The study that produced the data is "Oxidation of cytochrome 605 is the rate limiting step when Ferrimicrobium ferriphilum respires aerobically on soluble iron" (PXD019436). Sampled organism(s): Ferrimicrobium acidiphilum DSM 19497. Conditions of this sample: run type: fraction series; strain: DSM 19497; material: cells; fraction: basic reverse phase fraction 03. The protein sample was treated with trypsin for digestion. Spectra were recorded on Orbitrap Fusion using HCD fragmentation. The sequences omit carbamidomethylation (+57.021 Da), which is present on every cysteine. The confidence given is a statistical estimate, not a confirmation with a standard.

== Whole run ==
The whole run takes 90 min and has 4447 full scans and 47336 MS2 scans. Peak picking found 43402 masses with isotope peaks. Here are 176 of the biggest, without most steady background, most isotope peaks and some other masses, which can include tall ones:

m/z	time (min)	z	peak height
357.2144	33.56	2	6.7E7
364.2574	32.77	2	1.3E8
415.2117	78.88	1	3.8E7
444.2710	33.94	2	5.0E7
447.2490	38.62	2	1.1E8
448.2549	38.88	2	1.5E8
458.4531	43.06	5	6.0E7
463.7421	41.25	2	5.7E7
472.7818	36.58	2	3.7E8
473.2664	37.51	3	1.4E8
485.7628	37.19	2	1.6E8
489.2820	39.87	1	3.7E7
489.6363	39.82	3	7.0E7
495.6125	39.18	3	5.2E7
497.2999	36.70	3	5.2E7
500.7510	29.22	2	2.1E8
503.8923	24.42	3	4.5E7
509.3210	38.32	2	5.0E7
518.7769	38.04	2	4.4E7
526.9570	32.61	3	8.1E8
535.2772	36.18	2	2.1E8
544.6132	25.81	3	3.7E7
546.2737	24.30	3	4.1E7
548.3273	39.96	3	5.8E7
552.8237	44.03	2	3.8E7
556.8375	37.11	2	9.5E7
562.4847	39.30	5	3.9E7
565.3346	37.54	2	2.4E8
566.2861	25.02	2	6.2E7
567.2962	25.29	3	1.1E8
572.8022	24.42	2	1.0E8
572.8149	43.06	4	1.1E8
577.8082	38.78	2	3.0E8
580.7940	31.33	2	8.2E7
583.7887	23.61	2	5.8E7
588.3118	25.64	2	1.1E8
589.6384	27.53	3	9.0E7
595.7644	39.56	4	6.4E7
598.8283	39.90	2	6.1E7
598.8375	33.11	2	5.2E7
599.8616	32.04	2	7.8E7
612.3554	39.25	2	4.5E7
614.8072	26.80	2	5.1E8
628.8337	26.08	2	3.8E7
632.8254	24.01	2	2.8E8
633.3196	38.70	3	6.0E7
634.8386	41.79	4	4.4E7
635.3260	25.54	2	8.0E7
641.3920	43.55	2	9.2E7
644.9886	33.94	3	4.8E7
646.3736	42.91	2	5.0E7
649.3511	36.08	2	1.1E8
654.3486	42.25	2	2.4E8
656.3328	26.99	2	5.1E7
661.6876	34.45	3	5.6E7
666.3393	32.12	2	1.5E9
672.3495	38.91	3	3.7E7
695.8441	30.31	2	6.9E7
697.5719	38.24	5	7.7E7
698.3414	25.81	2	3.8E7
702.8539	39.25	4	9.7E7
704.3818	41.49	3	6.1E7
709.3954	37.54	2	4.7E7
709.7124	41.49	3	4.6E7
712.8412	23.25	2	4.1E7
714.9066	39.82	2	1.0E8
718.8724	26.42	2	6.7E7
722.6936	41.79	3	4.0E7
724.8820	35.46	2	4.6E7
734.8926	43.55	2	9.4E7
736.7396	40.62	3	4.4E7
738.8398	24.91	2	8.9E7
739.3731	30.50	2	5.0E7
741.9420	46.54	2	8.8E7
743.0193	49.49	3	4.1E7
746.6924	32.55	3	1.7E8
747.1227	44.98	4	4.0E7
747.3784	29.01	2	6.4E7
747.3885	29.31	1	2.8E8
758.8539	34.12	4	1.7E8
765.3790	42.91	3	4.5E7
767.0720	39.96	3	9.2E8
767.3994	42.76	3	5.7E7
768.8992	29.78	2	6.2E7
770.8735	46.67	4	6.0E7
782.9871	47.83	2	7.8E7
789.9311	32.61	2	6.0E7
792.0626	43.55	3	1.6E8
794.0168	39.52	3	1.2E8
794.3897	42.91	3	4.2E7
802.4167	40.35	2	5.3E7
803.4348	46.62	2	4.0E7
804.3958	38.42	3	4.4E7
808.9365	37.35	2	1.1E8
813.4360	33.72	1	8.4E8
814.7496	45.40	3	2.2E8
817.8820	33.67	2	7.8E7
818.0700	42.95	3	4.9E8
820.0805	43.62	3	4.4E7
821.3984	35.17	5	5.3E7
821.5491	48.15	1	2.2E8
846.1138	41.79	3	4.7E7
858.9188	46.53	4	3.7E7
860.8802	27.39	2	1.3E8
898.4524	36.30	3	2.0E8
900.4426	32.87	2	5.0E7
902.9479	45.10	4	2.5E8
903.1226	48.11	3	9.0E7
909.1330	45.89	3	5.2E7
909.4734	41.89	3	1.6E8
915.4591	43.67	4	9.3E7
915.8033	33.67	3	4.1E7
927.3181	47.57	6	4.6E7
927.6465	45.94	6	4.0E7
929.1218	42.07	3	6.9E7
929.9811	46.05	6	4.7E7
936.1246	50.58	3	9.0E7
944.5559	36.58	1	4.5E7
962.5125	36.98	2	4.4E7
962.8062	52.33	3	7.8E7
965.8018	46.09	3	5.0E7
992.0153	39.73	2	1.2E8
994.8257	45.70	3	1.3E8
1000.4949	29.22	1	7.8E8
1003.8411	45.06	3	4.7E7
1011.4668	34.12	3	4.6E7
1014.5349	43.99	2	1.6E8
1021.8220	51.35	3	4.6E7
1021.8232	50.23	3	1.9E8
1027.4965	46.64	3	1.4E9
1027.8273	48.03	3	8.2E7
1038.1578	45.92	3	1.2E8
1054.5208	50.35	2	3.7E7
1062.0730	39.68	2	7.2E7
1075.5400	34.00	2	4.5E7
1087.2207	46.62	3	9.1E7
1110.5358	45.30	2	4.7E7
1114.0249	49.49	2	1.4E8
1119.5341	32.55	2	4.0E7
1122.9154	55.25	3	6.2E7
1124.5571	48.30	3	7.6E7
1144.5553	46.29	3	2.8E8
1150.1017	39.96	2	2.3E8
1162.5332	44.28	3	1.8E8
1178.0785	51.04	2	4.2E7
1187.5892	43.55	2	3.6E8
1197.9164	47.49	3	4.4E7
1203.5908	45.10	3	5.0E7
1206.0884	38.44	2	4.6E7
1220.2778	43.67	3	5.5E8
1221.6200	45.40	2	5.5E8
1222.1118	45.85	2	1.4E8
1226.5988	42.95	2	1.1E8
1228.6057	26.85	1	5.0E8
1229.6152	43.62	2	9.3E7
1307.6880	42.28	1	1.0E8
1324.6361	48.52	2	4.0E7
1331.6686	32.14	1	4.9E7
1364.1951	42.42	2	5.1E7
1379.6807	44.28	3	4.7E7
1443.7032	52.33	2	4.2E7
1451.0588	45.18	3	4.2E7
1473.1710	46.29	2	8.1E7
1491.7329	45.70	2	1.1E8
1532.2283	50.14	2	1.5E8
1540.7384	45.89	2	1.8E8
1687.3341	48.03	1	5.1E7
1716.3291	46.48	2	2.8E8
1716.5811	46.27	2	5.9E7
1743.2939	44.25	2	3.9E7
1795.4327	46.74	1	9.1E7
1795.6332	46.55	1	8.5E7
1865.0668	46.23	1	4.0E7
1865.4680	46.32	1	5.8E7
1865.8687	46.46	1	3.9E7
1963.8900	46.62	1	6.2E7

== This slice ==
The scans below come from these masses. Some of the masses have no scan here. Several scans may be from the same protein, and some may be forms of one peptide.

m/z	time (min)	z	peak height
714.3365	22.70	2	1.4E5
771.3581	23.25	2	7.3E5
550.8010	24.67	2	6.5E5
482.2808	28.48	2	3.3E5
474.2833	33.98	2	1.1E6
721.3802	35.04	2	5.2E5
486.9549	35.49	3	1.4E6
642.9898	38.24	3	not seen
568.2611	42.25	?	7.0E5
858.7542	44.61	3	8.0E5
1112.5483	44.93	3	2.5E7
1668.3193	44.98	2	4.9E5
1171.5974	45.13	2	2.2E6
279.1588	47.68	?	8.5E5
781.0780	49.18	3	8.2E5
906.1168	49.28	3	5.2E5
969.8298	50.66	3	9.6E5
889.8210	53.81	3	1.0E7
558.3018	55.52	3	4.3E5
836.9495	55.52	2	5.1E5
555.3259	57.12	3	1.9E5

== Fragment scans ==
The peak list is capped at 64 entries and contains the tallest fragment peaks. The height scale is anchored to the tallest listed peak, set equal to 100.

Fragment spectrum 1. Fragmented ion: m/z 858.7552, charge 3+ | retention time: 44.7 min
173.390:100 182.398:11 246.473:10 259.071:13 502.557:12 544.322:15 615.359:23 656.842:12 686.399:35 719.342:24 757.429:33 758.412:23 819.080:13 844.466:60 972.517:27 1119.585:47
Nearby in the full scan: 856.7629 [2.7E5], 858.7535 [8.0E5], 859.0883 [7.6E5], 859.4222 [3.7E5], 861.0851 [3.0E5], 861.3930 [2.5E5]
Fragment annotation:
544.322,y5
615.359,y6
686.399,y7
757.429,y8
844.466,y9
972.517,y10
1119.585,y11
Peptide call: YISGITSATEEMTAFQSAAAQAGIR
Confidence: fairly confident

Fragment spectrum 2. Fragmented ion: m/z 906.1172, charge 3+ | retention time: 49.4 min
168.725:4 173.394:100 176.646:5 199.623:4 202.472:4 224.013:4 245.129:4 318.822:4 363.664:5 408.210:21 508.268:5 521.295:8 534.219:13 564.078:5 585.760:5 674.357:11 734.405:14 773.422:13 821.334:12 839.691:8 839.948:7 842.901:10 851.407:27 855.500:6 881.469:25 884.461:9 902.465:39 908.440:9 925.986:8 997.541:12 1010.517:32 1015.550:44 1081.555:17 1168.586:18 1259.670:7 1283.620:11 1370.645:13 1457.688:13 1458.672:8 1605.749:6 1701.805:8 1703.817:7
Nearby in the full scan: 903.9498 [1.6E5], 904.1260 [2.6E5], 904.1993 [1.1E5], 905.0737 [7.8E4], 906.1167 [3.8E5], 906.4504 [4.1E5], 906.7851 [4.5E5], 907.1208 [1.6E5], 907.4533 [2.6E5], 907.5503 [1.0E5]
Fragment annotation:
245.129,int PF
408.210,y4
521.295,y5
534.219,int PFSSD
674.357,b6
734.405,y7
773.422,b7
842.901,y16-17^2+
851.407,y16^2+
881.469,y8
884.461,b8-18
902.465,b8
997.541,b9-18
1010.517,y9
1015.550,b9
1081.555,y10
1168.586,y11
1259.670,b11
1283.620,y12
1370.645,y13
1457.688,y14
1701.805,y16
Peptide call: PTLSQFVELPFSSDSAEFNVLSSSK
Confidence: confident

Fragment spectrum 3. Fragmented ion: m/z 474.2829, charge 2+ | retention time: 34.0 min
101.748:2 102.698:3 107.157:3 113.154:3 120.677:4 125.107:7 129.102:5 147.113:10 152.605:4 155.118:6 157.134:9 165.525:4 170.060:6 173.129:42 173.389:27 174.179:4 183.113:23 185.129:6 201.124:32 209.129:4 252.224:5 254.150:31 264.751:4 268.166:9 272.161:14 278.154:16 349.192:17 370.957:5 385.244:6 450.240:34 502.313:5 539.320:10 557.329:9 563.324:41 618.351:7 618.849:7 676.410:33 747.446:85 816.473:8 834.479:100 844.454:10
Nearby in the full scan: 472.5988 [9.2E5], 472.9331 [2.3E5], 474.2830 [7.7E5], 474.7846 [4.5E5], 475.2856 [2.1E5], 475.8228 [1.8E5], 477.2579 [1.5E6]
Fragment annotation:
129.102,y1-18
147.113,y1
157.134,int AL-28
173.129,a2
183.113,b2-18
185.129,int AL
201.124,b2
254.150,b3-18
272.161,b3
278.154,y2
349.192,y3
385.244,b4
450.240,y4
563.324,y5
676.410,y6
747.446,y7
816.473,y8-18
834.479,y8
Peptide call: LSALLTAMK
Confidence: confident

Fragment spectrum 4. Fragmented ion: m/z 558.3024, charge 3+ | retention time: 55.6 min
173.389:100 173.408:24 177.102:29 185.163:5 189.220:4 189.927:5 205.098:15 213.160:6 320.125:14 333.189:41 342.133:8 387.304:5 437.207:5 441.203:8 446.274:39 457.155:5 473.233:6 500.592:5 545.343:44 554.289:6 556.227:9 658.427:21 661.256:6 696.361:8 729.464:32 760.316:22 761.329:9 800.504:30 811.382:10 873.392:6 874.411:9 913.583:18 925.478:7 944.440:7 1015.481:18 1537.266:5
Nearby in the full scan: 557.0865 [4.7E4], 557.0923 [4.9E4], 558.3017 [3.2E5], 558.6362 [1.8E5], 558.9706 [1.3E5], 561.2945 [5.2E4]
Fragment annotation:
177.102,a2
205.098,b2
213.160,int VI
320.125,b3
333.189,y3
342.133,int PDE
441.203,int PDEV
446.274,y4
457.155,int DPDE
545.343,y5
658.427,y6
729.464,y7
760.316,b7
800.504,y8
913.583,y9
944.440,b9
1015.481,b10
Peptide call: GFDPDEVIAAIVLGTR
Confidence: confident

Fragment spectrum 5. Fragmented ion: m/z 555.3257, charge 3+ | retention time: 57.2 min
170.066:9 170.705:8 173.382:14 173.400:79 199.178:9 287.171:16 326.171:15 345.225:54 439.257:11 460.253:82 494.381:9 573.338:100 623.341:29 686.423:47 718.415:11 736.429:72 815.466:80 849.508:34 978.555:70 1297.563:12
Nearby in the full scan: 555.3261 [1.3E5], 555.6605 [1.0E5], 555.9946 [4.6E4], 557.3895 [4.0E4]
Fragment annotation:
287.171,y5^2+
326.171,int PVE
345.225,y3
439.257,int LPVE
460.253,y4
573.338,y5
623.341,b6
686.423,y6
718.415,b7-18
736.429,b7
815.466,y7
849.508,b8
978.555,b9
Peptide call: SPLPVELIEILDGLR
Confidence: confident

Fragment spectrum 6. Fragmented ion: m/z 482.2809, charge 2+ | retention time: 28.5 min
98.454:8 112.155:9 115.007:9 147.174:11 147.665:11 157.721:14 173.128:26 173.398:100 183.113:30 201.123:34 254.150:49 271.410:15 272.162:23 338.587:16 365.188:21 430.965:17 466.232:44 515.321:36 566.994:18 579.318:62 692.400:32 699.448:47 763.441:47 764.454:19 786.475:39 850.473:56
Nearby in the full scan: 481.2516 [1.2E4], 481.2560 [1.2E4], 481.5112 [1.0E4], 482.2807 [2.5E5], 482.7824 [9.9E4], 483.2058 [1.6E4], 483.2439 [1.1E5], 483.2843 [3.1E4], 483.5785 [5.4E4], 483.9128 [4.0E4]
Compared with scan 3, this peptide measures about 16.00 Da heavier. Recurring here: that scan's b2 and b3. Shifted by that mass: that scan's y3 to 365.188, y4 to 466.232, y5 to 579.318, y6 to 692.400, y7 to 763.441.
Fragment annotation:
173.128,a2
183.113,b2-18
201.123,b2
254.150,b3-18
272.162,b3
365.188,y3
466.232,y4
515.321,y5-64
579.318,y5
692.400,y6
763.441,y7
786.475,y8-64
850.473,y8
Peptide call: LSALLTAM(ox)K
Confidence: confident

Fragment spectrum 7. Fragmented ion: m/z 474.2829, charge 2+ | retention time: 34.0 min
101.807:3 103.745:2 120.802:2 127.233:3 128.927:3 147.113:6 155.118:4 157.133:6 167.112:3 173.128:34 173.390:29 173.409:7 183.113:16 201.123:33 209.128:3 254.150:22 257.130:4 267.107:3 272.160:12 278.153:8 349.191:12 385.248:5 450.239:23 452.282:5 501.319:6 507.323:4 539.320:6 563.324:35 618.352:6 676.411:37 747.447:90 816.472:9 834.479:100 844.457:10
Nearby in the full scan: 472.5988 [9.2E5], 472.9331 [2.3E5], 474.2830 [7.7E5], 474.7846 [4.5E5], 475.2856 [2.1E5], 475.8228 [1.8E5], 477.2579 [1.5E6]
The same precursor as scan 3 and at about the same time. The peaks in common include scan 3's y1, y2, y3, y4, y5, y6, y7 and y8.
Fragment annotation:
147.113,y1
173.128,a2
183.113,b2-18
201.123,b2
254.150,b3-18
272.160,b3
278.153,y2
349.191,y3
385.248,b4
450.239,y4
563.324,y5
676.411,y6
747.447,y7
816.472,y8-18
834.479,y8
Peptide call: LSALLTAMK
Confidence: confident

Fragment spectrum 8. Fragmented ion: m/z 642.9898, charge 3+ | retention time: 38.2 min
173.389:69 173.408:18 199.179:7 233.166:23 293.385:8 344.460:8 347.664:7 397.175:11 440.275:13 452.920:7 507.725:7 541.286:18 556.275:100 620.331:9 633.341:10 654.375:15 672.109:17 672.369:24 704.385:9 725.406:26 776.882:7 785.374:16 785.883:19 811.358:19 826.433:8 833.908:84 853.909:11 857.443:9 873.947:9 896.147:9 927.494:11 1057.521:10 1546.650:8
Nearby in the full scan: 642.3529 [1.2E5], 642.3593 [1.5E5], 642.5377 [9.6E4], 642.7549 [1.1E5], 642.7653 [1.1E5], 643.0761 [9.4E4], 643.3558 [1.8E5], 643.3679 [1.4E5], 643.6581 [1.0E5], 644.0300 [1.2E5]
Fragment annotation:
233.166,a2
541.286,y4
556.275,y16^3+
654.375,y5
725.406,y6
785.374,y15^2+
833.908,y16^2+
927.494,y8
Peptide call: LFPPDSANGTAMALWAHK
Confidence: fairly confident

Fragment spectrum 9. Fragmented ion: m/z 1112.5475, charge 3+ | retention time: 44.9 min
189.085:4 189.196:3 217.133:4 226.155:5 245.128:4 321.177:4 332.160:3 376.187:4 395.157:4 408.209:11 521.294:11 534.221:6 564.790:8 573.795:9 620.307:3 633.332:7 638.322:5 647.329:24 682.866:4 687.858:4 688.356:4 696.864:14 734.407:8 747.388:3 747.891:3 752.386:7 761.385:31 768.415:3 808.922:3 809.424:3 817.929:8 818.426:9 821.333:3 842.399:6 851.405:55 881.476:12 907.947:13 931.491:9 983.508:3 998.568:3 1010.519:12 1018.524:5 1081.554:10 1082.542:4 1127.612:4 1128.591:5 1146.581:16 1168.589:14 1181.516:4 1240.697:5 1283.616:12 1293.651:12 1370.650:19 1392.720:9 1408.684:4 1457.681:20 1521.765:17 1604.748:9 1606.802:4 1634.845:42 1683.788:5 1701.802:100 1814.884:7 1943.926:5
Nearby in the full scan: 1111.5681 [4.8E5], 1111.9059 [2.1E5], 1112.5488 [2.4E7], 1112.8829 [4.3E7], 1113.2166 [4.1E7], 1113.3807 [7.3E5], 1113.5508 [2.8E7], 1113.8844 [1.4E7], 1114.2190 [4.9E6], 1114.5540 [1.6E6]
Compared with scan 2, this peptide measures about 619.29 Da heavier. Shared peaks include that scan's y9, y10, y11, y12, y13, y14, y16 and y16^2+. Moved by the same mass: scan 2's b6 to 1293.651 (b12 here), b7 to 1392.720 (b13 here), b8 to 1521.765 (b14 here), b9 to 1634.845 (b15 here).
Fragment annotation:
217.133,int PF-28
226.155,int PK
245.128,int PF
321.177,y3
332.160,int PFS
376.187,int FVE
395.157,b4
408.209,y4
521.294,y5
534.221,int PFSSD
564.790,b11-18^2+
573.795,b11^2+
620.307,b6
638.322,b12-18^2+
647.329,b12^2+
687.858,b13-18^2+
688.356,b13-17^2+
696.864,b13^2+
734.407,y7
752.386,b14-18^2+
761.385,b14^2+
808.922,b15-18^2+
809.424,b15-18^2+ 13C
817.929,b15^2+
818.426,b15^2+ 13C
842.399,y16-18^2+
851.405,y16^2+
881.476,y8
907.947,y17^2+
931.491,b9
983.508,b18^2+
1010.519,y9
1018.524,b10
1081.554,y10
1146.581,b11
1168.589,y11
1283.616,y12
1293.651,b12
1370.650,y13
1392.720,b13
1457.681,y14
1521.765,b14
1604.748,y15
1634.845,b15
1683.788,y16-18
1701.802,y16
1814.884,y17
1943.926,y18
Peptide call: YSGSPKPTLSQFVELPFSSDSAEFNVLSSSK
Confidence: confident

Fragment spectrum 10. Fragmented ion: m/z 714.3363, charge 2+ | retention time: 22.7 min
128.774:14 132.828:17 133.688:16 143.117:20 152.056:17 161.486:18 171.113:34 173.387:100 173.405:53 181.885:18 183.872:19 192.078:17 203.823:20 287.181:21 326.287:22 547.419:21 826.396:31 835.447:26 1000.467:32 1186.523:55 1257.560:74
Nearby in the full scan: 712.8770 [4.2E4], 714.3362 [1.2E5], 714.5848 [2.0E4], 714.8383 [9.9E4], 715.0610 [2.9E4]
Fragment annotation:
143.117,a2
171.113,b2
826.396,y7
1000.467,y9
1186.523,y11
1257.560,y12
Peptide call: AVAGESSFNTTTDK
Confidence: fairly confident

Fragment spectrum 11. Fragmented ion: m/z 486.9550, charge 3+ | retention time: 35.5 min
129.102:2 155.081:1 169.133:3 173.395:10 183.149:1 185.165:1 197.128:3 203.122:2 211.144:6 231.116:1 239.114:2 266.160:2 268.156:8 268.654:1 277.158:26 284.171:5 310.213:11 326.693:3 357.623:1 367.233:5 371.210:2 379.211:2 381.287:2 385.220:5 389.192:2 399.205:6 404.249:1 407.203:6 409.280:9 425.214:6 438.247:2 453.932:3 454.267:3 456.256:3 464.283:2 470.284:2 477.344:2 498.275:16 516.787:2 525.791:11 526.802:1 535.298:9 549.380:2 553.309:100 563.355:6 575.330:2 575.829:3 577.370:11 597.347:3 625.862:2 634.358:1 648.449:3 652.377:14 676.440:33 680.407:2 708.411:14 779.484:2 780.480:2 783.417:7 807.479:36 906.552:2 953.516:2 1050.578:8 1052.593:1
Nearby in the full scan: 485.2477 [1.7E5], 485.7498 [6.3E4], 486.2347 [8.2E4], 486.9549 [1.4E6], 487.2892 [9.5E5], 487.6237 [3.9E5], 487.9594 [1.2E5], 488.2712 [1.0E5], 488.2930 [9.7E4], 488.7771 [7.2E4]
Fragment annotation:
129.102,y1-18
155.081,int PG
169.133,a2
183.149,int PI-28
197.128,b2
203.122,int MV-28
211.144,int PI
231.116,int MV
239.114,int TH
266.160,y2-18
268.156,y5-18^2+
277.158,y5^2+
284.171,y2
310.213,b3
326.693,y6^2+
367.233,int IVPG
381.287,a4
385.220,y3
399.205,int PGLM
407.203,int PATH
409.280,b4
438.247,y4-18
453.932,y13^3+
454.267,y13^3+ 13C
456.256,y4
498.275,int PGLMV
516.787,y10-18^2+
525.791,y10^2+
535.298,y5-18
553.309,y5
563.355,b6
575.330,y11^2+
575.829,y11^2+ 13C
577.370,int PIVPGL
652.377,y6
676.440,b7
779.484,a8
783.417,y7
807.479,b8
906.552,b9
953.516,y9
1050.578,y10
Peptide call: VPIVPGLMVPATHK
Confidence: confident

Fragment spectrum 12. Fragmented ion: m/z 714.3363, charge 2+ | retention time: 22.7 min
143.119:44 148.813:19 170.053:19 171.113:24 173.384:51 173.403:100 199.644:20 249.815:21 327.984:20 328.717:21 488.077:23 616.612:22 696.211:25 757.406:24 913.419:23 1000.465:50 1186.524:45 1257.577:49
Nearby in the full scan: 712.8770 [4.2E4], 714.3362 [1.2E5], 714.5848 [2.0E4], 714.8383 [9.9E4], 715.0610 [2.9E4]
Same precursor as scan 10 and at about the same time. Recurring here: scan 10's b2, y9, y11 and y12.
Fragment annotation:
143.119,a2
171.113,b2
913.419,y8
1000.465,y9
1186.524,y11
1257.577,y12
Peptide call: AVAGESSFNTTTDK
Confidence: fairly confident

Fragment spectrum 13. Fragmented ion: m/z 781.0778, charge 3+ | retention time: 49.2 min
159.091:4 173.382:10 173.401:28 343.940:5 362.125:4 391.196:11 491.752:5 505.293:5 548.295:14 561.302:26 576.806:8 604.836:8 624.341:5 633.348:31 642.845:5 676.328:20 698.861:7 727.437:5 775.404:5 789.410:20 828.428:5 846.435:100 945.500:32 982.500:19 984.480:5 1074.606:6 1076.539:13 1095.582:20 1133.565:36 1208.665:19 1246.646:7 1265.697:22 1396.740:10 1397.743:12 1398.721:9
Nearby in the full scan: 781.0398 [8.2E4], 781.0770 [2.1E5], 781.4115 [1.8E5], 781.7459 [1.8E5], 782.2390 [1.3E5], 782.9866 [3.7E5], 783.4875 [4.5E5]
Fragment annotation:
391.196,y3
491.752,b10^2+
548.295,b11^2+
561.302,y5
604.836,b12^2+
624.341,b13-18^2+
633.348,b13^2+
676.328,y6
698.861,b14^2+
775.404,precursor-17^3+
789.410,y7
828.428,y8-18
846.435,y8
945.500,y9
982.500,b10
1076.539,y10
1095.582,b11
1133.565,y11
1208.665,b12
1246.646,y12
1265.697,b13
1396.740,b14
1397.743,b14 13C
Peptide call: GAGSLRPVDELLGMVGLDGLSER
Confidence: fairly confident

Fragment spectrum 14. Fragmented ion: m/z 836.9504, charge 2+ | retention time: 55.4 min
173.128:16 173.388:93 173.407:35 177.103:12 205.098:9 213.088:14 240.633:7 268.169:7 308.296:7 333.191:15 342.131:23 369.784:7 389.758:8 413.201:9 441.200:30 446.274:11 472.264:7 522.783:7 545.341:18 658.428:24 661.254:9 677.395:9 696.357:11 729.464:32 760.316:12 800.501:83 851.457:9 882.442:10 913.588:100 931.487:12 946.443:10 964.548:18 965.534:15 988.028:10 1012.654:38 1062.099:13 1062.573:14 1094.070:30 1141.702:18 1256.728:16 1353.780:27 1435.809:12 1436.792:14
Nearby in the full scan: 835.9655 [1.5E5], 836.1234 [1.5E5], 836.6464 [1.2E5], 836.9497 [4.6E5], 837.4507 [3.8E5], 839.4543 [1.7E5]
The same neutral mass as scan 4, at another charge and at about the same time. Recurring here: scan 4's b7, y3, y4, y5, y6, y7, y8 and y9.
Fragment annotation:
177.103,a2
205.098,b2
213.088,int DP
333.191,y3
342.131,int PDE
441.200,int PDEV
446.274,y4
545.341,y5
658.428,y6
661.254,b6
677.395,y13^2+
729.464,y7
760.316,b7
800.501,y8
913.588,y9
1012.654,y10
1141.702,y11
1256.728,y12
1353.780,y13
Peptide call: GFDPDEVIAAIVLGTR
Confidence: confident

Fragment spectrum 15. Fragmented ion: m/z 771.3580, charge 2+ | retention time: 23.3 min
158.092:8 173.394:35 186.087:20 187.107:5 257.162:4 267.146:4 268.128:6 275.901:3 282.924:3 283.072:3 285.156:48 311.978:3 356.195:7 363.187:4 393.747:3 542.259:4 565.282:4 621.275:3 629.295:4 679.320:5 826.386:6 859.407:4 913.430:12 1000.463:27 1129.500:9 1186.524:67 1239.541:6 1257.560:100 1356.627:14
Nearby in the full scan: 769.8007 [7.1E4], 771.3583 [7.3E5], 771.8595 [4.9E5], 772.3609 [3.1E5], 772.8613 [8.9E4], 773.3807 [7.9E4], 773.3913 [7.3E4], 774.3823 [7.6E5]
Compared with scan 10, the neutral mass is about 114.04 Da heavier. The peaks in common include that scan's y7, y9, y11 and y12. Shifted by that mass: scan 10's b2 to 285.156 (b3 here).
Fragment annotation:
158.092,a2
186.087,b2
257.162,a3
267.146,b3-18
268.128,b3-17
285.156,b3
356.195,b4
363.187,y3
542.259,b6
565.282,y5
629.295,b7
679.320,y6
826.386,y7
913.430,y8
1000.463,y9
1129.500,y10
1186.524,y11
1239.541,y12-18
1257.560,y12
1356.627,y13
Peptide call: NAVAGESSFNTTTDK
Confidence: confident

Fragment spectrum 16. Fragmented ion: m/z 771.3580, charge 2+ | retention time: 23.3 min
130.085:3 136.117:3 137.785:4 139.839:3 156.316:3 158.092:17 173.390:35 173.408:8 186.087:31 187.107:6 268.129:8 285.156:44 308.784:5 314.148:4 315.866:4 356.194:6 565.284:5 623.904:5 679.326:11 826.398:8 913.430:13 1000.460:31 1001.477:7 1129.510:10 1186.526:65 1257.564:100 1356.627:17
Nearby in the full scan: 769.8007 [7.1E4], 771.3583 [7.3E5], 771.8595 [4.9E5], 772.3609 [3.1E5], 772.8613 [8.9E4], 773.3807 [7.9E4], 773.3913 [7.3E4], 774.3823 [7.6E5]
Same precursor as scan 15 and at about the same time. The peaks in common include that scan's y6, y7, y8, y9, y10, y11, y12 and y13.
Fragment annotation:
130.085,y1-17
158.092,a2
186.087,b2
268.129,b3-17
285.156,b3
356.194,b4
565.284,y5
679.326,y6
826.398,y7
913.430,y8
1000.460,y9
1129.510,y10
1186.526,y11
1257.564,y12
1356.627,y13
Peptide call: NAVAGESSFNTTTDK
Confidence: confident

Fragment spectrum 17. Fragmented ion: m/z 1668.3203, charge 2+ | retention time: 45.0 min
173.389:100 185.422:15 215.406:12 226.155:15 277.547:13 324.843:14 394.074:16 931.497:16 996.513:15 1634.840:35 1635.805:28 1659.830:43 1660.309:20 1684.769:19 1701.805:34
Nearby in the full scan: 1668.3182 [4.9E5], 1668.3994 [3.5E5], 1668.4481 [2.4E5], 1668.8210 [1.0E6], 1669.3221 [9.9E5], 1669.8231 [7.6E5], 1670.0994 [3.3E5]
Same neutral mass as scan 9, at another charge and at about the same time. The peaks in common include scan 9's b9, b15 and y16.
Fragment annotation:
931.497,b9
1634.840,b15
1659.830,precursor-17^2+
1684.769,y16-17
1701.805,y16
Peptide call: YSGSPKPTLSQFVELPFSSDSAEFNVLSSSK
Confidence: tentative

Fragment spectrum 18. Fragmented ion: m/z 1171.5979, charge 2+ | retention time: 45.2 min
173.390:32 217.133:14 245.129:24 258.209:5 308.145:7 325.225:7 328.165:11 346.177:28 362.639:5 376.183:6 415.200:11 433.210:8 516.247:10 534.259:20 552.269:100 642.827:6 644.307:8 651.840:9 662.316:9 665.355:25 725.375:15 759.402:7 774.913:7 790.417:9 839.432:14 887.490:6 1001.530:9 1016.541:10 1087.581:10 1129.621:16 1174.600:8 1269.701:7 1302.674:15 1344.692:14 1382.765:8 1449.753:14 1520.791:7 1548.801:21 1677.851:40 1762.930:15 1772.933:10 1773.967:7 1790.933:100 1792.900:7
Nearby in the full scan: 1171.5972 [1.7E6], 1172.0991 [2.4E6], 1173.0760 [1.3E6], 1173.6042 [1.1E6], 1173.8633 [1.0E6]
Fragment annotation: none
Peptide call: unassigned

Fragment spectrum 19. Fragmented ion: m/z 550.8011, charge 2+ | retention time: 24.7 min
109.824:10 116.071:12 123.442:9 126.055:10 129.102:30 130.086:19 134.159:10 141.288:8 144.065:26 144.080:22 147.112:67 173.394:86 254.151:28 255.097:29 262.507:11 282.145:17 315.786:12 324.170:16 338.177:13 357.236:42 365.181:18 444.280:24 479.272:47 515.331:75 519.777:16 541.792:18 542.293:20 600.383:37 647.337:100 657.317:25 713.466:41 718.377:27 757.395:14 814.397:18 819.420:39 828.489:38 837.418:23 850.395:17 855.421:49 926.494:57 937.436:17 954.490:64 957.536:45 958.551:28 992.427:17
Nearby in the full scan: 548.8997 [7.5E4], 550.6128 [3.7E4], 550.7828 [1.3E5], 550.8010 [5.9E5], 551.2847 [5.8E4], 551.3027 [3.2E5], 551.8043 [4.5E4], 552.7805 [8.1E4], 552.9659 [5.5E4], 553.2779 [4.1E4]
Fragment annotation:
116.071,a1
129.102,y1-18
130.086,y1-17
144.065,b1
147.112,y1
255.097,b2-18
357.236,y6^2+
444.280,y4
479.272,y8^2+
541.792,precursor-18^2+
542.293,precursor-17^2+
600.383,y5
657.317,b5
713.466,y6
828.489,y7
837.418,b7-18
855.421,b7
926.494,a8
954.490,b8
957.536,y8
Peptide call: (ac)-TEDIRPTVK
Confidence: confident

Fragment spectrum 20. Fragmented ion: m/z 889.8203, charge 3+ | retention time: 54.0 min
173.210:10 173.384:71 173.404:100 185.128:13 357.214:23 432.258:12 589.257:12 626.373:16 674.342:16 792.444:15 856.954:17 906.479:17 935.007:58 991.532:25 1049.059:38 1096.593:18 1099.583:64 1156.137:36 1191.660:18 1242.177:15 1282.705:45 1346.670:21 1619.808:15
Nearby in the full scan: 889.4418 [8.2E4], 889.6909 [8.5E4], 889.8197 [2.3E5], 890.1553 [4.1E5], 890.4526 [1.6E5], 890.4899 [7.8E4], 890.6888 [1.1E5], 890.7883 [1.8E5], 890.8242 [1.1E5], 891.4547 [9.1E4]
Fragment annotation:
185.128,b2
357.214,b4
626.373,y6
792.444,y15^2+
856.954,y16^2+
906.479,y17^2+
935.007,y18^2+
991.532,y19^2+
1049.059,y20^2+
1096.593,y10
1099.583,y21^2+
1156.137,y22^2+
1191.660,y23^2+
1242.177,y24^2+
1282.705,y12
Peptide call: IATALTDLGVETTVSVEDLLGHTLAK
Confidence: confident

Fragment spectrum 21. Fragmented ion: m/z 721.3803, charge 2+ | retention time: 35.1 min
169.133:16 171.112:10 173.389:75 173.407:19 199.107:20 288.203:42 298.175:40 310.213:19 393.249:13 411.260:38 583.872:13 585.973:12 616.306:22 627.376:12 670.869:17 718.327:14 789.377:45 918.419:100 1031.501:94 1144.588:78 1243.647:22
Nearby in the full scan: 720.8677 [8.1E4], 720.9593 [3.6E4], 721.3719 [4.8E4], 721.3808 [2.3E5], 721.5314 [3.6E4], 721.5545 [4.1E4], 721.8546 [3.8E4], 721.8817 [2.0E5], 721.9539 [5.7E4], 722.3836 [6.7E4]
Fragment annotation:
171.112,a2
199.107,b2
288.203,y2
298.175,b3
310.213,int PVL
393.249,b4-18
411.260,b4
718.327,y6
789.377,y7
918.419,y8
1031.501,y9
1144.588,y10
1243.647,y11
Peptide call: TPVLIEAQ(deam)EGDLR
Confidence: fairly confident

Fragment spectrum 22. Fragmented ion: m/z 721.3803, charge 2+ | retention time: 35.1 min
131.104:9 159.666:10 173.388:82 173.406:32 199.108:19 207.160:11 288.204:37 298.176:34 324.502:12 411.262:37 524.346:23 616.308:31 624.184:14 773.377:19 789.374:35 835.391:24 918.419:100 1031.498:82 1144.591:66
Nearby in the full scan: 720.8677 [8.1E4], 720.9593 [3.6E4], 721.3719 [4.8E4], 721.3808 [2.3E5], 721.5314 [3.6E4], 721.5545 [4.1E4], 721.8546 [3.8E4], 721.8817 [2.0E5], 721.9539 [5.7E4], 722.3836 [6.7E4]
The same precursor as scan 21 and at about the same time. The peaks in common include scan 21's b2, b3, b4, y2, y7, y8, y9 and y10.
Fragment annotation:
199.108,b2
288.204,y2
298.176,b3
411.262,b4
524.346,b5
789.374,y7
918.419,y8
1031.498,y9
1144.591,y10
Peptide call: TPVLIEAQ(deam)EGDLR
Confidence: fairly confident

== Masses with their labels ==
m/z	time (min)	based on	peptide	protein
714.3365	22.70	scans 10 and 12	AVAGESSFNTTTDK	Receptor family ligand binding region (A0A0D8FU55)
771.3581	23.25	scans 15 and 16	NAVAGESSFNTTTDK	Receptor family ligand binding region (A0A0D8FU55)
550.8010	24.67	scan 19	(ac)-TEDIRPTVK	yhdG
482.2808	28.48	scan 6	LSALLTAM(ox)K	metF
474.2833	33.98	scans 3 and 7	LSALLTAMK	metF
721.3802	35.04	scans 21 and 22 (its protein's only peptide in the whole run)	TPVLIEAQ(deam)EGDLR	ptpA3 (rests on one peptide)
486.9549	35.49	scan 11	VPIVPGLMVPATHK	metF
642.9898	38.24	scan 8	LFPPDSANGTAMALWAHK	Receptor family ligand binding region (A0A0D8FU55)
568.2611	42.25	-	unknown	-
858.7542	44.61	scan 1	YISGITSATEEMTAFQSAAAQAGIR	appA1
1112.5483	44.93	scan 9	YSGSPKPTLSQFVELPFSSDSAEFNVLSSSK	appA1
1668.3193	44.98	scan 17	YSGSPKPTLSQFVELPFSSDSAEFNVLSSSK (uncertain)	appA1, if the peptide is right
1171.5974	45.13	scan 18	unknown	-
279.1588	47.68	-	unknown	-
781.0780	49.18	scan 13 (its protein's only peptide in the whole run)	GAGSLRPVDELLGMVGLDGLSER	cysA1 (rests on one peptide)
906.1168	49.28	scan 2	PTLSQFVELPFSSDSAEFNVLSSSK	appA1
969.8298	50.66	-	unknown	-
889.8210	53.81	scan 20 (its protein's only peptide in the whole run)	IATALTDLGVETTVSVEDLLGHTLAK	kcsA (rests on one peptide)
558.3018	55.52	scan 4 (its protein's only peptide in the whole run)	GFDPDEVIAAIVLGTR	nadE (rests on one peptide)
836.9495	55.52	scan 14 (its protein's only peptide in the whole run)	GFDPDEVIAAIVLGTR	nadE (rests on one peptide)
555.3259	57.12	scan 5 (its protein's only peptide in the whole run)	SPLPVELIEILDGLR	rluD (rests on one peptide)

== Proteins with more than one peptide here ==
- Scans 1, 2 and 9: 3 peptides of Oligopeptide-binding protein AppA (appA1, A0A0D8FR19). These scans cover residues 273-303 and 455-479 of its 615 residues. Scan 17 may belong here too.
- Scans 3, 6, 7 and 11: 2 peptides of Methylenetetrahydrofolate reductase (metF, A0A0D8FTE4). These scans cover residues 31-39 and 198-211 of its 289 residues.
- Scans 8, 10, 12, 15 and 16: 3 peptides of Receptor family ligand binding region (FEAC_17160, A0A0D8FU55). These scans cover residues 136-150 and 155-172 of its 438 residues.